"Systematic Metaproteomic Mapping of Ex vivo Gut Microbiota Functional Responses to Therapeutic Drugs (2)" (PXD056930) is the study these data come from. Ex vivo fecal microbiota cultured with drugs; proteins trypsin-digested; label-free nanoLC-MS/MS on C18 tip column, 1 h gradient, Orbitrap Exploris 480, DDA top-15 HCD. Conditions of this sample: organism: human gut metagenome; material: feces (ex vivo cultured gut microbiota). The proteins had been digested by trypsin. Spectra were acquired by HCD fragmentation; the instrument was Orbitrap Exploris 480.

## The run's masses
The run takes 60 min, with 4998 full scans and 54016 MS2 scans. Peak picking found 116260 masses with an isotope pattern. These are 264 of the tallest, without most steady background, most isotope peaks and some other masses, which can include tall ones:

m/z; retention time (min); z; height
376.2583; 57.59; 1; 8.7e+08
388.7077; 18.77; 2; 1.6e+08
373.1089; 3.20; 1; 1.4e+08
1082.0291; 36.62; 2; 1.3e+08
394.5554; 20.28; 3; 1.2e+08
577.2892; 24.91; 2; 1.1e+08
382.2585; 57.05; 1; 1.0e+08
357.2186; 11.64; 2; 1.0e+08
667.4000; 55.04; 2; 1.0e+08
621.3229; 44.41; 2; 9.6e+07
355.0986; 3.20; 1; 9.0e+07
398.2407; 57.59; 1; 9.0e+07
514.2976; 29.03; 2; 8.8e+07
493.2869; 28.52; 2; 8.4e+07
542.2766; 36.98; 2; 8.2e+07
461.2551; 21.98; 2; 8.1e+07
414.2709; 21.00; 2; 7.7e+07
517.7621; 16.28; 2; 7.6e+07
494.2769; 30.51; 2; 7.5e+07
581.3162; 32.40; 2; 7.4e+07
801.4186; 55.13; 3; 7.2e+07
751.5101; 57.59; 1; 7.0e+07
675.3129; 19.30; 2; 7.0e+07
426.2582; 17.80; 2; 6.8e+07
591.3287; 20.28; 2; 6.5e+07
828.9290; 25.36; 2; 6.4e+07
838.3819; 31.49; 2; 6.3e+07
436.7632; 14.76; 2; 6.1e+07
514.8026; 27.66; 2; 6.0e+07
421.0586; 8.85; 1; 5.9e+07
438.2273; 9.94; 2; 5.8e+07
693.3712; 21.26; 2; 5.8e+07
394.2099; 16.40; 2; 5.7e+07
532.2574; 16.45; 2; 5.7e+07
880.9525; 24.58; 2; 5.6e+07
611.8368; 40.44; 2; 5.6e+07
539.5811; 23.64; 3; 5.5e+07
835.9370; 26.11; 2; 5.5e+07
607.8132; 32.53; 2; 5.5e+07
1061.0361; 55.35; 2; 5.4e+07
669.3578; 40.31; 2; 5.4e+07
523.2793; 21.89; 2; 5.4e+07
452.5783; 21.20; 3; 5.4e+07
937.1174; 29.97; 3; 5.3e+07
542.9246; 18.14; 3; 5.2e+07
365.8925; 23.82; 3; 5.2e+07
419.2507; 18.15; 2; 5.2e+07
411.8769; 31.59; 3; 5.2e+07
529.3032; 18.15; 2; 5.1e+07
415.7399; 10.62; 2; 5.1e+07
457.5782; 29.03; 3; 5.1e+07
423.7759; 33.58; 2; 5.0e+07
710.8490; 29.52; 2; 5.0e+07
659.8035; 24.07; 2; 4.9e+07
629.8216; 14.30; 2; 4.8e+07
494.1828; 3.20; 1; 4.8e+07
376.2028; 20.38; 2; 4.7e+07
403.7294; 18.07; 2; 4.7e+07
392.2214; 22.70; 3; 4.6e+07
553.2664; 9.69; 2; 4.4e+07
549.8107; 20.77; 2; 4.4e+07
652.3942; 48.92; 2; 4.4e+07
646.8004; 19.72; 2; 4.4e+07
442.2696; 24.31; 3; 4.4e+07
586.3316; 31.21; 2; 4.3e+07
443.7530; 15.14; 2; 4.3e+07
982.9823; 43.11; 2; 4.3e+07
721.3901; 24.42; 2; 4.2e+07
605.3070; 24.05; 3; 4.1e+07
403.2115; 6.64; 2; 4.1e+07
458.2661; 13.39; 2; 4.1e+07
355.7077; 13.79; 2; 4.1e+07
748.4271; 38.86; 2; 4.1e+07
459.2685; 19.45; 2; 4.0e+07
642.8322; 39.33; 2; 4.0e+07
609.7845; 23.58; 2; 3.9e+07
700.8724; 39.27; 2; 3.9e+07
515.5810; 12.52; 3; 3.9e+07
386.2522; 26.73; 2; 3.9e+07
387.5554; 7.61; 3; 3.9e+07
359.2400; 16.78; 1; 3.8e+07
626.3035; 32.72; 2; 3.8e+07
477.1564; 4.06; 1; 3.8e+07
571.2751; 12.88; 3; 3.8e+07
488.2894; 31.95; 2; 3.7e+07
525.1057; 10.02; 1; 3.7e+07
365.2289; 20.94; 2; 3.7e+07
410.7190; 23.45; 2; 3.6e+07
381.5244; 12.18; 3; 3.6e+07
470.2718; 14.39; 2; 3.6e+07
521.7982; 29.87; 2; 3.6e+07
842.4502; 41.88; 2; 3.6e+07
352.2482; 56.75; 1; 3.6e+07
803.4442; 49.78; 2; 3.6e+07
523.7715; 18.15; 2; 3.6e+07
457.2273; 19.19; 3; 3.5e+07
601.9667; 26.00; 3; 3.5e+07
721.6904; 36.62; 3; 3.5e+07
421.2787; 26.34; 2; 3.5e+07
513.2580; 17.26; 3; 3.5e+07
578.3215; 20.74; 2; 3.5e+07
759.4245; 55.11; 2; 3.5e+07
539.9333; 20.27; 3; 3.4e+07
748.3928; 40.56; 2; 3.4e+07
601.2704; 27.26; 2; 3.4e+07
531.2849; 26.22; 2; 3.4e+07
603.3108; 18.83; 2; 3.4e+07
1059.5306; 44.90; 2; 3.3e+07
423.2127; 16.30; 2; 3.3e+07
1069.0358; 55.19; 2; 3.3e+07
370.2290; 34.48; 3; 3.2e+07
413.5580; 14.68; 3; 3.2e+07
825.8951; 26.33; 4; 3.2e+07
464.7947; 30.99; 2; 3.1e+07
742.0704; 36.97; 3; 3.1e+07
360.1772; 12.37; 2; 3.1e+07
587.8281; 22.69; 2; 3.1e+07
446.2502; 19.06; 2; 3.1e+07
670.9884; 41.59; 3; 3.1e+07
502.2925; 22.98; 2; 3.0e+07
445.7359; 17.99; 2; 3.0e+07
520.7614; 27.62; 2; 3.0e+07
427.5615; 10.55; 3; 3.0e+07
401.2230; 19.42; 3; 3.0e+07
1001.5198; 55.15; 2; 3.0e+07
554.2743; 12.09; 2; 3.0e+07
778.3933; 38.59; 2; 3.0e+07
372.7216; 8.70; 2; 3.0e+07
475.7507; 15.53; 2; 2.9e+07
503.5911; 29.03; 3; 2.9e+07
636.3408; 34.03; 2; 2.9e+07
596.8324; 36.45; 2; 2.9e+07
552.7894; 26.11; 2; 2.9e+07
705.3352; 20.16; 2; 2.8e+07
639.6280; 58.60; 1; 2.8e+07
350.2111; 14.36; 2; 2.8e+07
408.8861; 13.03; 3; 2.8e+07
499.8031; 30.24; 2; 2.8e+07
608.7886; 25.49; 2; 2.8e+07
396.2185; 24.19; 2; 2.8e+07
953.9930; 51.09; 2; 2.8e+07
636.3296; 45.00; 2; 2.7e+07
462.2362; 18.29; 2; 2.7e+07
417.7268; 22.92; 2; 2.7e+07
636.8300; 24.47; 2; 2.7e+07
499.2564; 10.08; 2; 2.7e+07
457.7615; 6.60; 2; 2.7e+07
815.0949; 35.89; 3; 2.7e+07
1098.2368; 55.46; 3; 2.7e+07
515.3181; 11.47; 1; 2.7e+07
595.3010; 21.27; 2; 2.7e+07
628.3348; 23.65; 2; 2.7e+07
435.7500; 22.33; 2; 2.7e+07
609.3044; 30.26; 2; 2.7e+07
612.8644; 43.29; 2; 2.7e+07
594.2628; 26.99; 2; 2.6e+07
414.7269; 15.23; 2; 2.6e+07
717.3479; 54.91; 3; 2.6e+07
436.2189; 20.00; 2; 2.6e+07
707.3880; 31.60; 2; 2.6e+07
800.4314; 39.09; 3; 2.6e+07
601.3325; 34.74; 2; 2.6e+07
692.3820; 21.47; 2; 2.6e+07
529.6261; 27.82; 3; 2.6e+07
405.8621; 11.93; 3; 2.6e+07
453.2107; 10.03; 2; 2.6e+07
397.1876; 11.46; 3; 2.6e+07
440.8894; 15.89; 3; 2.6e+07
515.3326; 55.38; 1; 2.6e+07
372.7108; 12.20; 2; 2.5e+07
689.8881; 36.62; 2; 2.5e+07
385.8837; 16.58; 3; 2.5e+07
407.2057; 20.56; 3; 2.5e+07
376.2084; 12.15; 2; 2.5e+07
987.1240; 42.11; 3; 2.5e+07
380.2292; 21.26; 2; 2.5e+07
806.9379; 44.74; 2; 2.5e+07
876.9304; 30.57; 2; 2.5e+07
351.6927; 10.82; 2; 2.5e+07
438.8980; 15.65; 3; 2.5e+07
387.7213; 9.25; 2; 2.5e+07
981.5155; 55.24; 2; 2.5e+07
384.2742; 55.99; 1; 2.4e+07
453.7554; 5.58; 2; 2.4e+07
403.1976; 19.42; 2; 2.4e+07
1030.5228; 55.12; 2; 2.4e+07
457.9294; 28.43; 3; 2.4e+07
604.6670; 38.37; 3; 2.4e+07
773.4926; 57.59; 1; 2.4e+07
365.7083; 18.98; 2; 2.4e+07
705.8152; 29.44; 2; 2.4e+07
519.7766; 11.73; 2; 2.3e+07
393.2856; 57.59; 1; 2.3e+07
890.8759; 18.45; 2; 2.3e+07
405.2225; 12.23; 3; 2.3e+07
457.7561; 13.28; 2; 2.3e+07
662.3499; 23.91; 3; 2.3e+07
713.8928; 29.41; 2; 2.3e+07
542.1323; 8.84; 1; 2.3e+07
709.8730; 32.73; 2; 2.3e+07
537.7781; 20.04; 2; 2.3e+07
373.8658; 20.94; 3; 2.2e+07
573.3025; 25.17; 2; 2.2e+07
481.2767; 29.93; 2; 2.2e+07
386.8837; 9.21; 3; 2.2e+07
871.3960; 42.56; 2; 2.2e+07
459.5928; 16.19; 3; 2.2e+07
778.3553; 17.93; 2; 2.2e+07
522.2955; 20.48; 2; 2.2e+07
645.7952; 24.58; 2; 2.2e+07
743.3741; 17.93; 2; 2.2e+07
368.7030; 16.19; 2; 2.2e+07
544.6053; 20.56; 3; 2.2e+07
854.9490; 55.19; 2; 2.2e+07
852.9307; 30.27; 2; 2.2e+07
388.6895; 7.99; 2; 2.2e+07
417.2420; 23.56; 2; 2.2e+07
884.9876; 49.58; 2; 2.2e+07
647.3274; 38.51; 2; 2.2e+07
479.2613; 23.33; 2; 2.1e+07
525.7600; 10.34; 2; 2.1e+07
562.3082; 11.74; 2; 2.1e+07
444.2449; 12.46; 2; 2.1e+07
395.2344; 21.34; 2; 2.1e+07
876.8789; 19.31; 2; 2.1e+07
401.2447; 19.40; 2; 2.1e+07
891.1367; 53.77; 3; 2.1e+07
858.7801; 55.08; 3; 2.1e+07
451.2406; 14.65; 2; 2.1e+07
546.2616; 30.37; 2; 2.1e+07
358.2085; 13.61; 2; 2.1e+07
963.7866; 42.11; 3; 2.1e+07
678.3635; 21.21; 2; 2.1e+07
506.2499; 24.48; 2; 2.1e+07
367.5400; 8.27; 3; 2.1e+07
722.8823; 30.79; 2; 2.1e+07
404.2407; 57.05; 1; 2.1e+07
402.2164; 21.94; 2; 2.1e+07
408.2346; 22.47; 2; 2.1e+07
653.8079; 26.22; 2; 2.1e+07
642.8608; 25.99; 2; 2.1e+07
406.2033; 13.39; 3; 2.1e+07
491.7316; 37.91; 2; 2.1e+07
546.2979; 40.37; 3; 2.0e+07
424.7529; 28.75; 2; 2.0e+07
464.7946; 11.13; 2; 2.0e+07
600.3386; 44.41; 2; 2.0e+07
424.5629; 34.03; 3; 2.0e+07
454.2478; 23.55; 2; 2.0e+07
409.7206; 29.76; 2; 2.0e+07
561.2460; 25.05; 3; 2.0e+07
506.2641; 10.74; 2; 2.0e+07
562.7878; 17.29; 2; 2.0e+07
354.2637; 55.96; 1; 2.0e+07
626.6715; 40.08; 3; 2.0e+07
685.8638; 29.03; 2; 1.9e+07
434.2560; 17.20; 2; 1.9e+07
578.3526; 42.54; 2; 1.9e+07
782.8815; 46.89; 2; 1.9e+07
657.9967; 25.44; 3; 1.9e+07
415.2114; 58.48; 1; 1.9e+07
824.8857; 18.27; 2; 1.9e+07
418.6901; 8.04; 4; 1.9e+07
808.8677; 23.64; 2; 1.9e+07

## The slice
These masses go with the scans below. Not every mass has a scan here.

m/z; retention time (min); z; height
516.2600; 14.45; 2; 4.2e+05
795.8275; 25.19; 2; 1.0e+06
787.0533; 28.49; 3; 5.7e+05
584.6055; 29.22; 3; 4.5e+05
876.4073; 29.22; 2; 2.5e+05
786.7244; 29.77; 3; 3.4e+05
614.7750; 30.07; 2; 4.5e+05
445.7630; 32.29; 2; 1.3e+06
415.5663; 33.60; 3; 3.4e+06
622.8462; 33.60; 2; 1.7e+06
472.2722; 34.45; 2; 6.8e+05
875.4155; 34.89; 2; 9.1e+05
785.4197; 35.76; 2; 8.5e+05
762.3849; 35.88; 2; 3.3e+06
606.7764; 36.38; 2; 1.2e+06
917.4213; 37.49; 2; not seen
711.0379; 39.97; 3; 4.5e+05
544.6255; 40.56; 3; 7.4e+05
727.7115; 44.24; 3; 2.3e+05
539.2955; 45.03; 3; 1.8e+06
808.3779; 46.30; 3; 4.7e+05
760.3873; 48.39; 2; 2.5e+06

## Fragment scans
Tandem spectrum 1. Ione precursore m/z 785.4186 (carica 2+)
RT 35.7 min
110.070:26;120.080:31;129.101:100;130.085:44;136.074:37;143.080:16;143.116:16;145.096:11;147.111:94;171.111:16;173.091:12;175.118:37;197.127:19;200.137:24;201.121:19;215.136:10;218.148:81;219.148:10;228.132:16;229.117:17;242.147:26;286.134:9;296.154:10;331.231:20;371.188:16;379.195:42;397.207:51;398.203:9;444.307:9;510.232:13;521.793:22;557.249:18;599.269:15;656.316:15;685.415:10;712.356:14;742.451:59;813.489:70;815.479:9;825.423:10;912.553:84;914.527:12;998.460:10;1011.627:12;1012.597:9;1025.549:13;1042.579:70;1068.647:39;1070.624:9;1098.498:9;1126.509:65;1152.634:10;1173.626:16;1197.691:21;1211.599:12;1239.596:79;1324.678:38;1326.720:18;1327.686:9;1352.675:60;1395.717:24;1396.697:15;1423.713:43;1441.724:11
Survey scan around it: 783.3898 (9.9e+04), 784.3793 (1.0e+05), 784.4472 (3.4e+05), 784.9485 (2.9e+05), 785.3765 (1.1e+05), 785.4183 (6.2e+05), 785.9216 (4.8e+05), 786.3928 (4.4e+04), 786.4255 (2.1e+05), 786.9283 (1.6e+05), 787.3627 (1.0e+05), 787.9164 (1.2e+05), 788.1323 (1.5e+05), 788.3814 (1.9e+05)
Assigned peaks: y1 = 147.111, y2 = 218.148, y3 = 331.231, y9 = 1042.579, y9^2 = 521.793, y10 = 1173.626, b3 = 296.154, b4 = 397.207, b10 = 1126.509, b11 = 1239.596, b12 = 1352.675, b13 = 1423.713, b13^2 = 712.356, y1-H2O = 129.101, y1-NH3 = 130.085, y2-H2O = 200.137, y2-NH3 = 201.121, y9-NH3 = 1025.549, y12-H2O = 1327.686, b4-H2O = 379.195, b5-H2O = 510.232, a2 = 197.127, a11 = 1211.599, a12 = 1324.678, a13 = 1395.717, int AT-CO = 145.096, int AT = 173.091, int PSREE = 599.269
Call: (pyro)-QLATMPSREELLAK
Certainty: fairly high, 90%

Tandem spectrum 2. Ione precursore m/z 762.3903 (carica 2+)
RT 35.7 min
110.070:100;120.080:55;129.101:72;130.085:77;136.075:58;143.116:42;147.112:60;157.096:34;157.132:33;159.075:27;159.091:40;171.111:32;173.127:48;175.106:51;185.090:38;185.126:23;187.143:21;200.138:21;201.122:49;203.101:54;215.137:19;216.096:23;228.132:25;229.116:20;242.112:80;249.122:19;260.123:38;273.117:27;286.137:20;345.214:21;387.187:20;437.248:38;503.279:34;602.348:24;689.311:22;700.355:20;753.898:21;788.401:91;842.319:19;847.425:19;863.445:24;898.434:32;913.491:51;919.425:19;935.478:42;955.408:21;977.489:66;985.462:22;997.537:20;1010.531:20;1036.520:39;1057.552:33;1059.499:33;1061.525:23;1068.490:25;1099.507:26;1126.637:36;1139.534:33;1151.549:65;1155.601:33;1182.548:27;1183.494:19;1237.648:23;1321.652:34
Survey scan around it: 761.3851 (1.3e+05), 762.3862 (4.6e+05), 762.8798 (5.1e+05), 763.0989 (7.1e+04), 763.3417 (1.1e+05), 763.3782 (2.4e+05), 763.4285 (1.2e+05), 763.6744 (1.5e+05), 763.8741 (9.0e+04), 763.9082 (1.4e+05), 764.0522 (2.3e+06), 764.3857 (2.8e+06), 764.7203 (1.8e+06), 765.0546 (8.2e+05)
Assigned peaks: y1 = 147.112, y4 = 503.279, y5 = 602.348, y7 = 788.401, y8 = 935.478, y9 = 1036.520, y10 = 1151.549, y12 = 1321.652, b2 = 203.101, b3 = 260.123, y1-H2O = 129.101, y1-NH3 = 130.085, b2-H2O = 185.090, b3-H2O = 242.112, a2 = 175.106, int GLD = 286.137, int TGLD = 387.187, immonium F = 120.080
Call: TTGLDTFGEVNLEK
Certainty: fairly high, 90%

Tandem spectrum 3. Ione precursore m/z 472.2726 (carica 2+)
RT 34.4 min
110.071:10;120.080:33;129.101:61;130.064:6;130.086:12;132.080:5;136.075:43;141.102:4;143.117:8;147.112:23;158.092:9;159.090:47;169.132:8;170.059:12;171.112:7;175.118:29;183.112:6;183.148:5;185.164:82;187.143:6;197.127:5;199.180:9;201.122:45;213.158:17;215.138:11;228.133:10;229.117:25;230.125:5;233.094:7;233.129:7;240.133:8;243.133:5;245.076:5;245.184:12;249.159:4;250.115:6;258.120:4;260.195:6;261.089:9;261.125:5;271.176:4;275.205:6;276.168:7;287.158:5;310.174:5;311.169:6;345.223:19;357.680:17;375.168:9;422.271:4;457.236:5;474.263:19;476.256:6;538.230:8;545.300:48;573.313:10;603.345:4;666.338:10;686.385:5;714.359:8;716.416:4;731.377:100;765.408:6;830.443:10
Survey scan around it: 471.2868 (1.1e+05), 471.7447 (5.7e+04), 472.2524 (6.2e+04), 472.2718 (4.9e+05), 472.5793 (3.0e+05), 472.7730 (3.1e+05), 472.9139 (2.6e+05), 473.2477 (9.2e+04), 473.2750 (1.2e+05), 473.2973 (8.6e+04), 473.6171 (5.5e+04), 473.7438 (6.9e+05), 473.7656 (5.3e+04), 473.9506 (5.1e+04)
Assigned peaks: y1 = 175.118, y3 = 345.223, y4 = 474.263, y5 = 545.300, y6 = 731.377, y7 = 830.443, b2 = 213.158, y1-NH3 = 158.092, y2-NH3 = 271.176, y4-NH3 = 457.236, y6-NH3^2 = 357.680, a2 = 185.164, int GL-CO = 143.117, int GL = 171.112, int WA-CO = 230.125, int WA = 258.120, immonium W = 159.090
Call: LVWAEGLR
Certainty: fairly high, 95%

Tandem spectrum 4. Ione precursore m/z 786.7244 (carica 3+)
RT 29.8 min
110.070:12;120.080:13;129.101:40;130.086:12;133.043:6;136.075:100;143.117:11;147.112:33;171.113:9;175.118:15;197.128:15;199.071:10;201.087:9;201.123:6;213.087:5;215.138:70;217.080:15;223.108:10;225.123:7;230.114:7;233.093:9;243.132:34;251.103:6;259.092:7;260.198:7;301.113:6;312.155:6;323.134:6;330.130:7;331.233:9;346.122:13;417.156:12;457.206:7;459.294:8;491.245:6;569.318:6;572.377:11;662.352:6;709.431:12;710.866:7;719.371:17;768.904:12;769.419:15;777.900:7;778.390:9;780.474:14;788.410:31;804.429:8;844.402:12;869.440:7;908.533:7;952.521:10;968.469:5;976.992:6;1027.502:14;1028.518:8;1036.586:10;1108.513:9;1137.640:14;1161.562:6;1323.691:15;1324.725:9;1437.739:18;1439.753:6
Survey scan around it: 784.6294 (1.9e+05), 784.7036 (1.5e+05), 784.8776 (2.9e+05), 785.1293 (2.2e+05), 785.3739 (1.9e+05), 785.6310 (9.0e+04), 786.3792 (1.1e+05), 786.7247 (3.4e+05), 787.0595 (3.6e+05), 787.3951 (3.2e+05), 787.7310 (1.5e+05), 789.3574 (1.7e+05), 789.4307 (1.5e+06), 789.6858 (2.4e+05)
Assigned peaks: y1 = 147.112, y2 = 260.198, y3 = 331.233, y4 = 459.294, y5 = 572.377, y6 = 709.431, y7 = 780.474, y8 = 908.533, y9 = 1036.586, y10 = 1137.640, y10^2 = 569.318, y12 = 1323.691, y12^2 = 662.352, y13 = 1437.739, y13^2 = 719.371, y14^2 = 768.904, y15^2 = 804.429, y18^2 = 976.992, b2 = 243.132, y1-H2O = 129.101, y1-NH3 = 130.086, y13-NH3^2 = 710.866, y18-NH3^2 = 968.469, b2-H2O = 225.123, a2 = 215.138, int AV-CO = 143.117, int AV = 171.113, int SE-H2O = 199.071, int EA = 201.087, int SE = 217.080, int YS-CO = 223.108, int TQ = 230.114, int YS-H2O = 233.093, int YS = 251.103, int EE = 259.092, int NGE = 301.113, int EEA = 330.130, int SEE = 346.122, immonium H = 110.070, immonium Y = 136.075
Call: ELYSEEAVNGETQQAHLQAIK
Certainty: high, 99%

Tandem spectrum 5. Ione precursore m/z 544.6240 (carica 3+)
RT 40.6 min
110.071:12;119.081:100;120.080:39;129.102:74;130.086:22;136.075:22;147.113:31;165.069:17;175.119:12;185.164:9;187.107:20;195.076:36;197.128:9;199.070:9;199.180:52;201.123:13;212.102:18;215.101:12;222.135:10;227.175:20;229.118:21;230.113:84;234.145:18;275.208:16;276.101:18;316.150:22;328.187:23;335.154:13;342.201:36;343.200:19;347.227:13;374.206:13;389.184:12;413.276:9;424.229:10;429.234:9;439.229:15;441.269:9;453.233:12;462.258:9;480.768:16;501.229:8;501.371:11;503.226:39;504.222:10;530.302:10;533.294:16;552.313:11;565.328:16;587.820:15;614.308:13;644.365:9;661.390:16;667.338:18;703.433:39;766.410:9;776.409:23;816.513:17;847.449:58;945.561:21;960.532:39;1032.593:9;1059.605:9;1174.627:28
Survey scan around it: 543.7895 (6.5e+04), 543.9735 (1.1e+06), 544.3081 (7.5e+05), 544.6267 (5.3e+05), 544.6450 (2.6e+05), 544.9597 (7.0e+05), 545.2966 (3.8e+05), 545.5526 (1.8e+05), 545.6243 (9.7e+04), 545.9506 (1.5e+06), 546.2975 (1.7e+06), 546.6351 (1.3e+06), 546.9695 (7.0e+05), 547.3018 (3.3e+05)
Assigned peaks: y1 = 147.113, y2 = 275.208, y4 = 501.371, y6 = 703.433, y7 = 816.513, y8 = 945.561, y9 = 1032.593, y10^2 = 565.328, b2 = 276.101, b3 = 389.184, b4 = 503.226, y1-H2O = 129.102, y1-NH3 = 130.086, b2-CH4SO = 212.102, b4-CH4SO = 439.229
Call: M(ox)QLNPSEISDLLKK
Certainty: fairly high, 90%
Looks chimeric with: TQLIDVIADKADLSK/3 at m/z 543.97, with b2 = 230.113, y2 = 234.145, b3 = 343.200, y3 = 347.227, y4 = 462.258, y5 = 533.294, y6 = 661.390, y7 = 776.409, y8 = 847.449, y9 = 960.532, y10 = 1059.605, y11 = 1174.627

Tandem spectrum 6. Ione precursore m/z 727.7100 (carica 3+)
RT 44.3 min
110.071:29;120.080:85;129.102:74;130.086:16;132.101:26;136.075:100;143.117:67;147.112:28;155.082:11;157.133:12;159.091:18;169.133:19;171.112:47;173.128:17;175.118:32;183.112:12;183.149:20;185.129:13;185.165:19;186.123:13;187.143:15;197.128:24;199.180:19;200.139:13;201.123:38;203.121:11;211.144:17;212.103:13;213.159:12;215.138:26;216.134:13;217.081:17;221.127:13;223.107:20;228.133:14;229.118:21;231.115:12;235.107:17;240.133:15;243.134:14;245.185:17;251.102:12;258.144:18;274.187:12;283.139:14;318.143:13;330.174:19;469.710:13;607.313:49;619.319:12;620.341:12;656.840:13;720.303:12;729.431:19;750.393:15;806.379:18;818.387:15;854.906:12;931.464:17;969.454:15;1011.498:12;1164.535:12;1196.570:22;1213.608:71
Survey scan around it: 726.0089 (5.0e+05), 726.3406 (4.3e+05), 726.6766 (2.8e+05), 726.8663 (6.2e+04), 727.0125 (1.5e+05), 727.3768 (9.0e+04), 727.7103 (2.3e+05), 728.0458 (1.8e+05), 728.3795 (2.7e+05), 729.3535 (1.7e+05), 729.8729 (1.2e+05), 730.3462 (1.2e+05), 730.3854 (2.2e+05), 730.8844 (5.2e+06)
Assigned peaks: y1 = 175.118, y2 = 274.187, y7 = 818.387, y8 = 931.464, y11 = 1213.608, y11^2 = 607.313, y12^2 = 656.840, b2 = 171.112, b3 = 258.144, y11-NH3 = 1196.570, b3-H2O = 240.133, a2 = 143.117, int PNA = 283.139, immonium F = 120.080, immonium Y = 136.075
Call: GISYTFSIVPNALGKDDEVR
Certainty: fairly high, 90%

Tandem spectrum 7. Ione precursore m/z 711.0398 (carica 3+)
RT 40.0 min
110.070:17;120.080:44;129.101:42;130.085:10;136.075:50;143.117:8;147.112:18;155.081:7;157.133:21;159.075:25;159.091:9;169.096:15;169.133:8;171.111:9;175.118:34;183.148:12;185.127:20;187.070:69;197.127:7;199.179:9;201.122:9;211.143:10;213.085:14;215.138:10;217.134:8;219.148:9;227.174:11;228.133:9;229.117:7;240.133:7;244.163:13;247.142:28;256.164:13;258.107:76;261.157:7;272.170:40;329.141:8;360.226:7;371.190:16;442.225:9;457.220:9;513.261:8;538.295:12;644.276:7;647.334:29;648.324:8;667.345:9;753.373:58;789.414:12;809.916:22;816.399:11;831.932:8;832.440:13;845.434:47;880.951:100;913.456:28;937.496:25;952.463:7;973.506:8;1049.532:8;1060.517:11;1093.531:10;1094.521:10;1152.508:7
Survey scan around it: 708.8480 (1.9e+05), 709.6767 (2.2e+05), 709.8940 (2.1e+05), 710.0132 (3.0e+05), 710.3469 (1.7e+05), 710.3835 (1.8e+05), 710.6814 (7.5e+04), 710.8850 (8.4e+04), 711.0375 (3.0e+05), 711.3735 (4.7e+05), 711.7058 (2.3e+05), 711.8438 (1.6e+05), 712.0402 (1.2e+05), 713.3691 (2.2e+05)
Assigned peaks: y1 = 175.118, y7 = 789.414, y11^2 = 647.334, y13^2 = 753.373, y14^2 = 809.916, y15^2 = 845.434, y16^2 = 880.951, y17^2 = 937.496, b2 = 187.070, b3 = 258.107, b4 = 371.190, b5 = 442.225, b6 = 513.261, a2 = 159.075, int VA-CO = 143.117, int AI-CO = 157.133, int VA = 171.111, int LP-CO = 183.148, int AI = 185.127, int LP = 211.143, int PD = 213.085, int FV-CO = 219.148, int FV = 247.142, int AAI = 256.164, immonium F = 120.080, immonium Y = 136.075
Call: DAAIAALPDANRYPFVAAER
Certainty: fairly high, 90%

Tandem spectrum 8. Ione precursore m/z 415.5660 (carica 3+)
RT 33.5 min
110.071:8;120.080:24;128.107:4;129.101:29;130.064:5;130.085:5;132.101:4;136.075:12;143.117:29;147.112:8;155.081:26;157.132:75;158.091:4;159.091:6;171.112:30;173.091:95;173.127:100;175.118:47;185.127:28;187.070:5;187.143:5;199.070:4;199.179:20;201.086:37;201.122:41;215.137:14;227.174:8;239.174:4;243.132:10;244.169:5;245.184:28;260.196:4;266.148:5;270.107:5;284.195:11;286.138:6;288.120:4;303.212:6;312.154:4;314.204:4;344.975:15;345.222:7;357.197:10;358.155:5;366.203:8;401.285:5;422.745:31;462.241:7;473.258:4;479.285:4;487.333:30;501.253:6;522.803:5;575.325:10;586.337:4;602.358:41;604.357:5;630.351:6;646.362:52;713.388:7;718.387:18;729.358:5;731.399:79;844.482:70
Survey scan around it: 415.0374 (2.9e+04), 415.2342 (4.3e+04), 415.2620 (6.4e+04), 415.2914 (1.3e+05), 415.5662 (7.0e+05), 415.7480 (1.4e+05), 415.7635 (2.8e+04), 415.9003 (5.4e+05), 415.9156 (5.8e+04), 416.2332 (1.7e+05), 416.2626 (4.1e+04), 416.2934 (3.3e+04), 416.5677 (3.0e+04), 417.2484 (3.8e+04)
Assigned peaks: y1 = 175.118, y2 = 303.212, y4 = 487.333, y4^2 = 244.169, y5 = 602.358, y6 = 731.399, y6^2 = 366.203, y7 = 844.482, y7^2 = 422.745, y8^2 = 479.285, y9^2 = 522.803, b2 = 201.086, b3 = 288.120, y1-NH3 = 158.091, y6-H2O = 713.388, y6-H2O^2 = 357.197, b3-H2O = 270.107, a2 = 173.091, int AL-CO = 157.132, int SI-CO = 173.127, int AL = 185.127, int DA = 187.070, int II-CO = 199.179, int SI = 201.122, int IE-CO = 215.137, int II = 227.174, int IE = 243.132, int SII = 314.204
Call: AESIIEDALKR
Certainty: high, 99%

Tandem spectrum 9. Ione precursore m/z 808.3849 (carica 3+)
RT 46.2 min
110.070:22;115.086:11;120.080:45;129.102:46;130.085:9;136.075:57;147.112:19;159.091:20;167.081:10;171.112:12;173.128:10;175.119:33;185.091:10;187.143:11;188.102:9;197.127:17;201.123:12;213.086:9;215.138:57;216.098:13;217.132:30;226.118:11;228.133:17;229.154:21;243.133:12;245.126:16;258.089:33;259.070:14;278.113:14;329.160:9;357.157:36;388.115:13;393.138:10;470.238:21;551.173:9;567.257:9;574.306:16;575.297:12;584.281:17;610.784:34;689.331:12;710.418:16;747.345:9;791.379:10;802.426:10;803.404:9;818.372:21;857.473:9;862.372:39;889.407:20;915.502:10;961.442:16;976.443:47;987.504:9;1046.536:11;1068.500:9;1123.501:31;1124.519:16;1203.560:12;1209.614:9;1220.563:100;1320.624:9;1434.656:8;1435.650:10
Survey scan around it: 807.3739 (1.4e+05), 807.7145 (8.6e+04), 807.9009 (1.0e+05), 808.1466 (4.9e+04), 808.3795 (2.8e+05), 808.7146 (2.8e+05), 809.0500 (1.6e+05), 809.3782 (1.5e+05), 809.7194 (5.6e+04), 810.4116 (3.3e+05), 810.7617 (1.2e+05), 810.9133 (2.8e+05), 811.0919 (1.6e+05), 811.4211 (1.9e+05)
Assigned peaks: y1 = 175.119, y4 = 574.306, y5 = 689.331, y6 = 818.372, y7 = 889.407, y8 = 976.443, y9 = 1123.501, y10 = 1220.563, y10^2 = 610.784, y12 = 1434.656, b2 = 243.133, b10 = 1203.560, a2 = 215.138, int VP = 197.127, int PF-CO = 217.132, int IN = 228.133, int PF = 245.126, int PC(cam) = 258.089, int NY = 278.113, int PC(cam)V = 357.157, int NYD = 393.138, int LPC(cam)V = 470.238, int PC(cam)VIN = 584.281, int PC(cam)VINY = 747.345, immonium H = 110.070, immonium F = 120.080, immonium Y = 136.075, y12+i = 1435.650
Call: ELPC(cam)VINYDVPFSAEDYVHR
Certainty: high, 99%

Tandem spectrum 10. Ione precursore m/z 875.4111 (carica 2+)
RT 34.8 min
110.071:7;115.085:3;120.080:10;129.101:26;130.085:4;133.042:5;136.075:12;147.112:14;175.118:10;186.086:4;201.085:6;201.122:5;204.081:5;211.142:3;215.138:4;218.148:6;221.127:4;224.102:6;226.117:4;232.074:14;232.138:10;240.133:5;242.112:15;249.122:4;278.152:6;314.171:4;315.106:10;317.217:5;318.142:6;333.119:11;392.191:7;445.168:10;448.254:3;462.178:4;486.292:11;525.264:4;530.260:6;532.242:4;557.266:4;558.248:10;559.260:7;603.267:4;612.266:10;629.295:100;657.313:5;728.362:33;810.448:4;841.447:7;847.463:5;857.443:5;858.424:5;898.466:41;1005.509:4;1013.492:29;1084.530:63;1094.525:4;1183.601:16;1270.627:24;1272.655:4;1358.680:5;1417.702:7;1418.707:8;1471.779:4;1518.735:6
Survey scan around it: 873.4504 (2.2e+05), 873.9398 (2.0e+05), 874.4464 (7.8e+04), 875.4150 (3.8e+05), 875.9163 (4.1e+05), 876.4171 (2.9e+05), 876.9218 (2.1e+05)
Assigned peaks: y1 = 175.118, y2 = 232.138, y5 = 532.242, y6 = 629.295, y7 = 728.362, y8 = 841.447, y9 = 898.466, y10 = 1013.492, y11 = 1084.530, y12 = 1183.601, y13 = 1270.627, y14 = 1417.702, y15 = 1518.735, b2 = 232.074, b3 = 333.119, y6-NH3 = 612.266, b3-H2O = 315.106, b4-H2O = 462.178, a2 = 204.081, int TF-CO = 221.127, int TF = 249.122, immonium F = 120.080, immonium C(cam) = 133.042, y14+i = 1418.707
Call: AC(cam)TFSVADGIVPGNEGR
Certainty: high, 99%

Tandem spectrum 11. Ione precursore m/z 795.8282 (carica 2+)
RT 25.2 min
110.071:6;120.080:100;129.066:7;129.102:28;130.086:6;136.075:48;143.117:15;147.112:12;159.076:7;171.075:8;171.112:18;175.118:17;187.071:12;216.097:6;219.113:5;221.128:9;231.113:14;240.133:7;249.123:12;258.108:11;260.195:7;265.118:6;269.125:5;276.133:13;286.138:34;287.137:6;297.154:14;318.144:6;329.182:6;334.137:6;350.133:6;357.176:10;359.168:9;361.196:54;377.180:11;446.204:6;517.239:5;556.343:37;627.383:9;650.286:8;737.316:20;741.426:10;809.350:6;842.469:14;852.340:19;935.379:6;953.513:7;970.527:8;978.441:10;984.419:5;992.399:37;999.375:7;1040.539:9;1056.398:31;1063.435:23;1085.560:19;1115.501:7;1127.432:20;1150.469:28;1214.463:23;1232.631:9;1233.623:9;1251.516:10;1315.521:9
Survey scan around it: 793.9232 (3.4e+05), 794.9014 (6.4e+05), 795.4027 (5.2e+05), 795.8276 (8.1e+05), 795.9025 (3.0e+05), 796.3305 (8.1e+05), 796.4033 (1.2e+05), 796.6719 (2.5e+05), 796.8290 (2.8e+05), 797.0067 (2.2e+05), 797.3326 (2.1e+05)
Assigned peaks: y1 = 175.118, y2 = 361.196, y5 = 650.286, y6 = 737.316, y7 = 852.340, y8 = 999.375, y9 = 1056.398, y10 = 1127.432, y11 = 1214.463, y12 = 1315.521, b2 = 129.066, b3 = 276.133, b4 = 377.180, y8-CH4SO = 935.379, y9-CH4SO = 992.399, y10-CH4SO = 1063.435, y11-CH4SO = 1150.469, y12-CH4SO = 1251.516, b4-H2O = 359.168, b5-H2O = 446.204, b6-H2O = 517.239, int SAG = 216.097, immonium F = 120.080
Call: GAFTSAGM(ox)DSSSDWR
Certainty: high, 99%

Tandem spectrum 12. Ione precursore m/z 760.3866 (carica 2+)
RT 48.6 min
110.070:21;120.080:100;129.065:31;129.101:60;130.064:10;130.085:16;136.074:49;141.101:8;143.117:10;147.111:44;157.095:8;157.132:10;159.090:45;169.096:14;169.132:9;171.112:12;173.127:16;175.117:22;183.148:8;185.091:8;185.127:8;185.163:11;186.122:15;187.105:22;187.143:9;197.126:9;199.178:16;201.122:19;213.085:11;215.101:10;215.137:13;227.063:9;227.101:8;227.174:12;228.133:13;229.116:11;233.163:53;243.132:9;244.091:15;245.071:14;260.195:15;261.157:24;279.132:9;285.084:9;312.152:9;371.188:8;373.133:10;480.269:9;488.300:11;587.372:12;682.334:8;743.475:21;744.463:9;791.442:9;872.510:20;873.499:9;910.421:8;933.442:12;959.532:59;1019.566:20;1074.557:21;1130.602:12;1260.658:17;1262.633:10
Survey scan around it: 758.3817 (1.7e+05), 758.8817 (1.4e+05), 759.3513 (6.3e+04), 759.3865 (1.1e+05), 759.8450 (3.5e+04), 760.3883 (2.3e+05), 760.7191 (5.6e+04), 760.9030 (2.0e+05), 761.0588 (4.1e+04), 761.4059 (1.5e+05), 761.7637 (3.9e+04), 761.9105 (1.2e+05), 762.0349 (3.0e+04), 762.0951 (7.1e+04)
Assigned peaks: y1 = 147.111, y2 = 260.195, y4 = 488.300, y5 = 587.372, y7 = 743.475, y8 = 872.510, y9 = 1019.566, y11 = 1262.633, b2 = 129.065, b4 = 373.133, y1-H2O = 129.101, y1-NH3 = 130.085, y10-NH3 = 1130.602, int GVVD = 371.188, immonium F = 120.080
Call: GAEDQFEGVVDLIK
Certainty: high, 98%

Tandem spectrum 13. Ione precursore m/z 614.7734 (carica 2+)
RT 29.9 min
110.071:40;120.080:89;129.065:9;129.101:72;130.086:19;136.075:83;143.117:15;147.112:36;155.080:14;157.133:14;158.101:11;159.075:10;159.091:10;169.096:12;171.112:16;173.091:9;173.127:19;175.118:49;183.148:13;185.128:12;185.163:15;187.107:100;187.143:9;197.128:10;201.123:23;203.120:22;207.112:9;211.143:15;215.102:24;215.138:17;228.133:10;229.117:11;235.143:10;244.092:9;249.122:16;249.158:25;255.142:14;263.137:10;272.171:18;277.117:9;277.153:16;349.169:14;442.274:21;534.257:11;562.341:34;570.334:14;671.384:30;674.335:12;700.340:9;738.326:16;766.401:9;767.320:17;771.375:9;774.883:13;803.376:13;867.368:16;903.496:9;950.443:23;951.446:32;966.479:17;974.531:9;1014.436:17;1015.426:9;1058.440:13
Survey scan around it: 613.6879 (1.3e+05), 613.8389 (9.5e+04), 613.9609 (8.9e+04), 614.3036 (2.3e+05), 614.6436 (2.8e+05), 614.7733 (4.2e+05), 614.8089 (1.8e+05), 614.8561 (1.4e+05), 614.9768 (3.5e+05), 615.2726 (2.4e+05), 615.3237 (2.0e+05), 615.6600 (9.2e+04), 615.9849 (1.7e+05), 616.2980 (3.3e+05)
Assigned peaks: y1 = 147.112, y3 = 349.169, y6 = 738.326, y7 = 867.368, y8 = 1014.436, b2 = 215.102, y1-H2O = 129.101, y1-NH3 = 130.086, y6-CH4SO = 674.335, y7-CH4SO = 803.376, y8-CH4SO = 950.443, a2 = 187.107, immonium F = 120.080
Call: DVFEM(ox)ELSDK
Certainty: fairly high, 85%

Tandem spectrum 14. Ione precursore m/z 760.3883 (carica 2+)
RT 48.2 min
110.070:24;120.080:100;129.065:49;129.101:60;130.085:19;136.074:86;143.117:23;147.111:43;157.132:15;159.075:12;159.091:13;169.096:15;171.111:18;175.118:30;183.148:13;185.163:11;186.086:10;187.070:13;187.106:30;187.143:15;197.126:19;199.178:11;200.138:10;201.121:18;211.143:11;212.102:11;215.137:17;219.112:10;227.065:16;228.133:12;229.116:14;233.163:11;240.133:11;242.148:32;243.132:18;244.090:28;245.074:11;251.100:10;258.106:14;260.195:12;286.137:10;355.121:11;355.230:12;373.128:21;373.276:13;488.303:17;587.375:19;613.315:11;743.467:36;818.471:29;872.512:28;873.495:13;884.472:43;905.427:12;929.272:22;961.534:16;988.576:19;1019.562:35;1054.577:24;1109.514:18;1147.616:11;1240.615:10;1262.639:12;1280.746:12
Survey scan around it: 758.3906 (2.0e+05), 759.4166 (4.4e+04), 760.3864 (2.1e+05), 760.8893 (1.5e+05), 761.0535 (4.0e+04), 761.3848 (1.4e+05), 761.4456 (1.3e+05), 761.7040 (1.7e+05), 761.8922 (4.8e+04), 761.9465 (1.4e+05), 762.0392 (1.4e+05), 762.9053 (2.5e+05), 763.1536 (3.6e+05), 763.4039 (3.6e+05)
Same precursor as scan 12 and at about the same time. Shared peaks include that scan's y1, y2, y4, y5, y7, y8, y9 and y11.
Assigned peaks: y1 = 147.111, y2 = 260.195, y3 = 373.276, y4 = 488.303, y5 = 587.375, y7 = 743.467, y8 = 872.512, y9 = 1019.562, y10 = 1147.616, y11 = 1262.639, b2 = 129.065, b3 = 258.106, b4 = 373.128, y1-H2O = 129.101, y1-NH3 = 130.085, b4-H2O = 355.121, int EGV = 286.137, immonium F = 120.080
Call: GAEDQFEGVVDLIK
Certainty: high, 99%

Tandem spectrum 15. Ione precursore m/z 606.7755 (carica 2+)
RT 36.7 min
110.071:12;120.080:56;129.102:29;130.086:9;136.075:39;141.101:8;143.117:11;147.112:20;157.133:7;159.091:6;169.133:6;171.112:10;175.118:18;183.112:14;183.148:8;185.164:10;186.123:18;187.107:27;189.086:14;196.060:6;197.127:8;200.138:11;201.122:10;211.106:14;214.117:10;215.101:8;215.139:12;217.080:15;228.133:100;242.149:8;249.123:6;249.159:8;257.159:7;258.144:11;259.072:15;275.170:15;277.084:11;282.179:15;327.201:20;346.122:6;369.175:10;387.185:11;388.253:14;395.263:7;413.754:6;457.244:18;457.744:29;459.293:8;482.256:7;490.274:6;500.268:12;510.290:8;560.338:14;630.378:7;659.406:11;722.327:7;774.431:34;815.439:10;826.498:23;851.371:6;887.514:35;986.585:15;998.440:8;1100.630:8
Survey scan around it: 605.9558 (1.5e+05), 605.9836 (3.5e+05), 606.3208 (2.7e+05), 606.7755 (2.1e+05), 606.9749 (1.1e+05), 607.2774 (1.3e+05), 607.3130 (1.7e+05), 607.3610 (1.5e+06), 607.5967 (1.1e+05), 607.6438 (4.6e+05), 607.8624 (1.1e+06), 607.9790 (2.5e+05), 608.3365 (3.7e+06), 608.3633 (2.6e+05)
Relative to scan 13, the neutral mass is about 16.00 Da lighter. The peaks in common include that scan's b2 and y1. Moved by the same mass: scan 13's y6 to 722.327, y7 to 851.371, y8 to 998.440.
Assigned peaks: y1 = 147.112, y6 = 722.327, y7 = 851.371, y8 = 998.440, b2 = 215.101, y1-H2O = 129.102, y1-NH3 = 130.086, a2 = 187.107, immonium F = 120.080
Call: DVFEMELSDK
Certainty: medium, 75%

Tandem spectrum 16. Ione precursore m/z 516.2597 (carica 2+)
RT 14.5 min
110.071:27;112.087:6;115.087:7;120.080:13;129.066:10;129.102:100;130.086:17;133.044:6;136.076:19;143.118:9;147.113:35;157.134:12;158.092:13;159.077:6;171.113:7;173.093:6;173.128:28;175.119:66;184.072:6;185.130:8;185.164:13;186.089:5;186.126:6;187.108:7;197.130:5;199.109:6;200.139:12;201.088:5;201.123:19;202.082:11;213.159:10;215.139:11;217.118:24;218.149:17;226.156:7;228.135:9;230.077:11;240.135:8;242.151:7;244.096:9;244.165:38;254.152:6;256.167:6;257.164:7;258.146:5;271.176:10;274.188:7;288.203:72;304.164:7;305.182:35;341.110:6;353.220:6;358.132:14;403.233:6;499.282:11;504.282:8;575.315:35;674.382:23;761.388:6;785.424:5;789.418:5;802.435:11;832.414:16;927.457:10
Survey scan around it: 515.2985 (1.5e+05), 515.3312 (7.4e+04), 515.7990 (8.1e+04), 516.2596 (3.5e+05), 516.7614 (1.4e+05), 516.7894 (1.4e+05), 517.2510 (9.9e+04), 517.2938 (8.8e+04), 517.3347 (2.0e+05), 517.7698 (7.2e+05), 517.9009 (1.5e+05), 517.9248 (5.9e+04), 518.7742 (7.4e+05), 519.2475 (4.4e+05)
Assigned peaks: y1 = 175.119, y2 = 288.203, y3 = 403.233, y4 = 504.282, y5 = 575.315, y6 = 674.382, y7 = 802.435, b2 = 230.077, b3 = 358.132, y1-NH3 = 158.092, y2-NH3 = 271.176, y7-NH3 = 785.424, b3-NH3 = 341.110, a2 = 202.082, immonium R-NH3 = 112.087
Call: NDQVATDIR
Certainty: high, 99%

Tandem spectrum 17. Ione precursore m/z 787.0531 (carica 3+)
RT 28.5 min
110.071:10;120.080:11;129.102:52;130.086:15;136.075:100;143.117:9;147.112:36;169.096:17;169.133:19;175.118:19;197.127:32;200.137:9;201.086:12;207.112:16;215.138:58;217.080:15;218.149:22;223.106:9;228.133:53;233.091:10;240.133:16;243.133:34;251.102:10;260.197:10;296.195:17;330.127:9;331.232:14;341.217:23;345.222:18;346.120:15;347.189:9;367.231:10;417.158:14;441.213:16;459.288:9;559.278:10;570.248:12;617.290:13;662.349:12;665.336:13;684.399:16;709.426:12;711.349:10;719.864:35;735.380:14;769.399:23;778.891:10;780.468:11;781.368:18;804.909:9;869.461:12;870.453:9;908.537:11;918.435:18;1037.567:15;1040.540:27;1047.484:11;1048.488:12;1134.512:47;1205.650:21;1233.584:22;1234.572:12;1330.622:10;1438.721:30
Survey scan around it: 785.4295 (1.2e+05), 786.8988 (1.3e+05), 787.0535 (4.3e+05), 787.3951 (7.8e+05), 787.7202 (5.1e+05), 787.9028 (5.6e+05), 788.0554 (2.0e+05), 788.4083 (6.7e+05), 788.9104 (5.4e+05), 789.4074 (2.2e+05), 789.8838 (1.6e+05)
Against scan 4, the neutral mass is about 0.99 Da heavier. The peaks in common include that scan's b2, y1, y2, y3, y4, y6, y7 and y12^2. Shifted by that mass, divided by the ion's charge: scan 4's y13 to 1438.721, y13^2 to 719.864, y14^2 to 769.399, y15^2 to 804.909.
Assigned peaks: y1 = 147.112, y2 = 260.197, y3 = 331.232, y4 = 459.288, y6 = 709.426, y7 = 780.468, y12^2 = 662.349, y13 = 1438.721, y13^2 = 719.864, y14^2 = 769.399, y15^2 = 804.909, b2 = 243.133, y1-H2O = 129.102, y1-NH3 = 130.086, y13-NH3^2 = 711.349, a2 = 215.138, precursor-NH3^3 = 781.368, int EEA = 330.127, int SEE = 346.120, int SEEA = 417.158, immonium H = 110.071, immonium Y = 136.075
Call: ELYSEEAVN(deam)GETQQAHLQAIK
Certainty: fairly high, 95%

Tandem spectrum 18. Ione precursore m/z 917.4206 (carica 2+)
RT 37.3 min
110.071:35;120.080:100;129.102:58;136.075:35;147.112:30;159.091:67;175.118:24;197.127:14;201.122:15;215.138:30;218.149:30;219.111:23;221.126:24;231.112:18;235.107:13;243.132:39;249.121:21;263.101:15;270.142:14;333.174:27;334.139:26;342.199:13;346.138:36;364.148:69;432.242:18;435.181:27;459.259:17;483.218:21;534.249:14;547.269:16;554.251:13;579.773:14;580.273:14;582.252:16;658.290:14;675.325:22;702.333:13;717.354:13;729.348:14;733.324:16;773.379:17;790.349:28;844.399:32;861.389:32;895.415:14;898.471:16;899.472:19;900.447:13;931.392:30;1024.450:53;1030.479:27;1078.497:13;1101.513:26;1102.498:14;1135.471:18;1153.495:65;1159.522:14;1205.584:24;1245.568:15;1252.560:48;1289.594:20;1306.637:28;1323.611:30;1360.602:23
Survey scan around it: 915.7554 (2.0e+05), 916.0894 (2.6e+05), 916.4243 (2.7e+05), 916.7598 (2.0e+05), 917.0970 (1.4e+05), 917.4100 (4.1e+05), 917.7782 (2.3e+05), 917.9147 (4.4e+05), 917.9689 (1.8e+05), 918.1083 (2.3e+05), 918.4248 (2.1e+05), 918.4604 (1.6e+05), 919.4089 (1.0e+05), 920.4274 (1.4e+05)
Assigned peaks: y1 = 147.112, y5 = 459.259, y7 = 702.333, y8 = 773.379, y9 = 844.399, y10 = 1030.479, y11^2 = 579.773, y12 = 1245.568, y13 = 1360.602, y1-H2O = 129.102, b3-H2O = 270.142, b6-H2O = 658.290, immonium W = 159.091, y11^2+i = 580.273
Call: SSLWDSQWAADQGPTGK
Certainty: high, 98%

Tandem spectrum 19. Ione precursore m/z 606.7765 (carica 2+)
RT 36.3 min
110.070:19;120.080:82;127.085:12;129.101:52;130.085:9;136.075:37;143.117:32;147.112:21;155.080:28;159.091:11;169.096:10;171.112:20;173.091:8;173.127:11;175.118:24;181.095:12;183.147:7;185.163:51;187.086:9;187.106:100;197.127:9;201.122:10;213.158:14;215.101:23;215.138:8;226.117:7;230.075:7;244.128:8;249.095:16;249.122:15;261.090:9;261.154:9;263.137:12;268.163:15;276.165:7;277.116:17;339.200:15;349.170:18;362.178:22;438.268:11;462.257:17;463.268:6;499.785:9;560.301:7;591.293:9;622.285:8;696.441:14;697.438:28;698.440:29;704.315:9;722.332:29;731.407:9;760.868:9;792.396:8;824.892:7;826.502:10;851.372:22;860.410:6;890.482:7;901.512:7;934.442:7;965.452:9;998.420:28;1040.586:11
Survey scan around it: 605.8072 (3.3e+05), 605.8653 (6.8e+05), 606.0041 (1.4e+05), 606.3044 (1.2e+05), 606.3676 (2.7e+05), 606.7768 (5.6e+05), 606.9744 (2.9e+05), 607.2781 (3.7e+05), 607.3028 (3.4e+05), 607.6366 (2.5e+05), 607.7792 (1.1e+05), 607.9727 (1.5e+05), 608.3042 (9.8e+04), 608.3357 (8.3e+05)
Against scan 13, the neutral mass is about 15.99 Da lighter. Shared peaks include that scan's b2, y1 and y3. Moved by the same mass: scan 13's y6 to 722.332, y7 to 851.372.
Assigned peaks: y1 = 147.112, y3 = 349.170, y4 = 462.257, y5 = 591.293, y6 = 722.332, y7 = 851.372, b2 = 215.101, y1-H2O = 129.101, y1-NH3 = 130.085, y2-H2O = 244.128, y6-H2O = 704.315, a2 = 187.106, immonium F = 120.080
Call: DVFEMELSDK
Certainty: high, 99%

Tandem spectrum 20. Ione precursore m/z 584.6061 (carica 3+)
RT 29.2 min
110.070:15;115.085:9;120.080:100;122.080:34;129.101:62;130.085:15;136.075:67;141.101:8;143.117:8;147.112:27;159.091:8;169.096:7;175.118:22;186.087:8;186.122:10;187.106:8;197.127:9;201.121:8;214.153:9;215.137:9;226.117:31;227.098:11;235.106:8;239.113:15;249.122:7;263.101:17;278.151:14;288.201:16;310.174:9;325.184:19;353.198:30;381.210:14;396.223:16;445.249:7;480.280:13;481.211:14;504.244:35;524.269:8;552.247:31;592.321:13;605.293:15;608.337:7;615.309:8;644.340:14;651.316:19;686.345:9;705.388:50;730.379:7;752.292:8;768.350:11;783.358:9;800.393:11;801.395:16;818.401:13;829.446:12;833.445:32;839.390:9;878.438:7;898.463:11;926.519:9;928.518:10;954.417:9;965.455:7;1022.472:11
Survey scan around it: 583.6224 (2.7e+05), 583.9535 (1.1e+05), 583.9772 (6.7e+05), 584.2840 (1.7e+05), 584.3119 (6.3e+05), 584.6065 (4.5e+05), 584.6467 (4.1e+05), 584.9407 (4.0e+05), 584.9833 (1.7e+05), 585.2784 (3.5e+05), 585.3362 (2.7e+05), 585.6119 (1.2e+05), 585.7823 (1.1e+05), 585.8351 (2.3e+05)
Assigned peaks: y1 = 147.112, y2 = 278.151, y4 = 504.244, y5 = 605.293, y6 = 768.350, y7 = 839.390, y8 = 954.417, b2 = 239.113, b4 = 481.211, b5 = 552.247, b6 = 651.316, y1-H2O = 129.101, y1-NH3 = 130.085, immonium H = 110.070, immonium F = 120.080, immonium Y = 136.075
Call: THNQAVFDAYTPEMK
Certainty: high, 99%

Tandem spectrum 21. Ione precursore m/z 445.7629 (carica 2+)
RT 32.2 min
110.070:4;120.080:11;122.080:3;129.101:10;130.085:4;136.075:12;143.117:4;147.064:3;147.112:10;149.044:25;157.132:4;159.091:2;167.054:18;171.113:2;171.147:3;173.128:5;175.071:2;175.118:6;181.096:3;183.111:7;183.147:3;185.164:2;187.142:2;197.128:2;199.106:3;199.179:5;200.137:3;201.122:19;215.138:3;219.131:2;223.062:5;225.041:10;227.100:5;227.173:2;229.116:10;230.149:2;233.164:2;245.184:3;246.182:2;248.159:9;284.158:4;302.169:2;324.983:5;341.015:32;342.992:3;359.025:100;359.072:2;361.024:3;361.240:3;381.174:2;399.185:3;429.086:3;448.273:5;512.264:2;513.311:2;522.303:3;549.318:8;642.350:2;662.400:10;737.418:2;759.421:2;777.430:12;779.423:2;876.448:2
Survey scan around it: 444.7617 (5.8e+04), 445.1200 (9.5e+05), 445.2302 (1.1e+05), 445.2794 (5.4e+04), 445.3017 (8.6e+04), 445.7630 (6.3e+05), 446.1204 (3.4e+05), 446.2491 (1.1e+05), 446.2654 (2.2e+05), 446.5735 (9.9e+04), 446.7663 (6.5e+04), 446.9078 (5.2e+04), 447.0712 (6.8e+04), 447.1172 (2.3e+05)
Assigned peaks: y1 = 147.112, y2 = 248.159, y3 = 361.240, y4 = 448.273, y5 = 549.318, y6 = 662.400, y7 = 777.430, b2 = 229.116, y1-H2O = 129.101, y1-NH3 = 130.085, y2-H2O = 230.149, y7-H2O = 759.421, b5-H2O = 512.264, a2 = 201.122, int LTS-H2O = 284.158, int LTS = 302.169
Call: LDLTSLTK
Certainty: high, 99%

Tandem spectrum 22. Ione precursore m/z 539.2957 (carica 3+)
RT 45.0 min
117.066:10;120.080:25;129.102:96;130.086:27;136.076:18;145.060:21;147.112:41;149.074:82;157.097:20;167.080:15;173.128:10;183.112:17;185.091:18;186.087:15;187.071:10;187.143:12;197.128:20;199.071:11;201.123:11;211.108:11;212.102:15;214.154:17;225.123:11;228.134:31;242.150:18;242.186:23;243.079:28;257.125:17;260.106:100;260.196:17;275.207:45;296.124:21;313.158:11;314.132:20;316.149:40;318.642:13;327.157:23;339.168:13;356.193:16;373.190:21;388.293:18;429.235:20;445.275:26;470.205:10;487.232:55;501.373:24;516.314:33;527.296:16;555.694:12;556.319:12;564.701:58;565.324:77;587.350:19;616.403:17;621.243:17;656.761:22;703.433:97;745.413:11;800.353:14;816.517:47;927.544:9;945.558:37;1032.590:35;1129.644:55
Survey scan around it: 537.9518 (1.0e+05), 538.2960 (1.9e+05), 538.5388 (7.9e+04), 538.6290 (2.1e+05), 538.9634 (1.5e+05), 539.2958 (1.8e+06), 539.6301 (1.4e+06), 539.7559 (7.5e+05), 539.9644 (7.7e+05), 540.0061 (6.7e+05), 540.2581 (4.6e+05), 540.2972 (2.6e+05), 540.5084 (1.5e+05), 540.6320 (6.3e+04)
Against scan 5, this peptide measures about 15.98 Da lighter. Shared peaks include that scan's y1, y2, y4, y6, y7, y8, y9 and y10^2. Moved by the same mass: that scan's b3 to 373.190, b4 to 487.232.
Assigned peaks: y1 = 147.112, y2 = 275.207, y3 = 388.293, y4 = 501.373, y5 = 616.403, y6 = 703.433, y7 = 816.517, y8 = 945.558, y9 = 1032.590, y10 = 1129.644, y10^2 = 565.324, b2 = 260.106, b3 = 373.190, b4 = 487.232, b7 = 800.353, y1-H2O = 129.102, y1-NH3 = 130.086, y8-H2O = 927.544, y10-H2O^2 = 556.319, b2-NH3 = 243.079, b4-NH3 = 470.205, int PS-CO = 157.097, int PS-H2O = 167.080, int IS-CO = 173.128, int IS-H2O = 183.112, int PS = 185.091, int IS = 201.123, int NP = 212.102, int QL-CO = 214.154, int LN = 228.134, int QL = 242.150, int LK = 242.186, int PSE-H2O = 296.124, int PSE = 314.132, int ISD = 316.149, int QLN = 356.193, int ISDL = 429.235
Call: MQLNPSEISDLLKK
Certainty: high, 99%

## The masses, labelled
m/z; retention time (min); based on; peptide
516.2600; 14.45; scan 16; NDQVATDIR
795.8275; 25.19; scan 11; GAFTSAGM(ox)DSSSDWR
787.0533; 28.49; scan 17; ELYSEEAVN(deam)GETQQAHLQAIK
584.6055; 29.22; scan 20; THNQAVFDAYTPEMK
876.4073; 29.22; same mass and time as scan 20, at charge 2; THNQAVFDAYTPEMK
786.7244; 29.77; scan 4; ELYSEEAVNGETQQAHLQAIK
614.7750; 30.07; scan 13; DVFEM(ox)ELSDK
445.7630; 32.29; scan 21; LDLTSLTK
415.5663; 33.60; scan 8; AESIIEDALKR
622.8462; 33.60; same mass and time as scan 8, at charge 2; AESIIEDALKR
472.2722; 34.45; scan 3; LVWAEGLR
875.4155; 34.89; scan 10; AC(cam)TFSVADGIVPGNEGR
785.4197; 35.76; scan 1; (pyro)-QLATMPSREELLAK
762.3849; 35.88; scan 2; TTGLDTFGEVNLEK
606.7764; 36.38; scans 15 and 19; DVFEMELSDK
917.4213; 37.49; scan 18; SSLWDSQWAADQGPTGK
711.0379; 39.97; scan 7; DAAIAALPDANRYPFVAAER
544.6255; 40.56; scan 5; M(ox)QLNPSEISDLLKK
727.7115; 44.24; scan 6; GISYTFSIVPNALGKDDEVR
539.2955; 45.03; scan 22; MQLNPSEISDLLKK
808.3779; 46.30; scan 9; ELPC(cam)VINYDVPFSAEDYVHR
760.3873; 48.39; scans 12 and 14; GAEDQFEGVVDLIK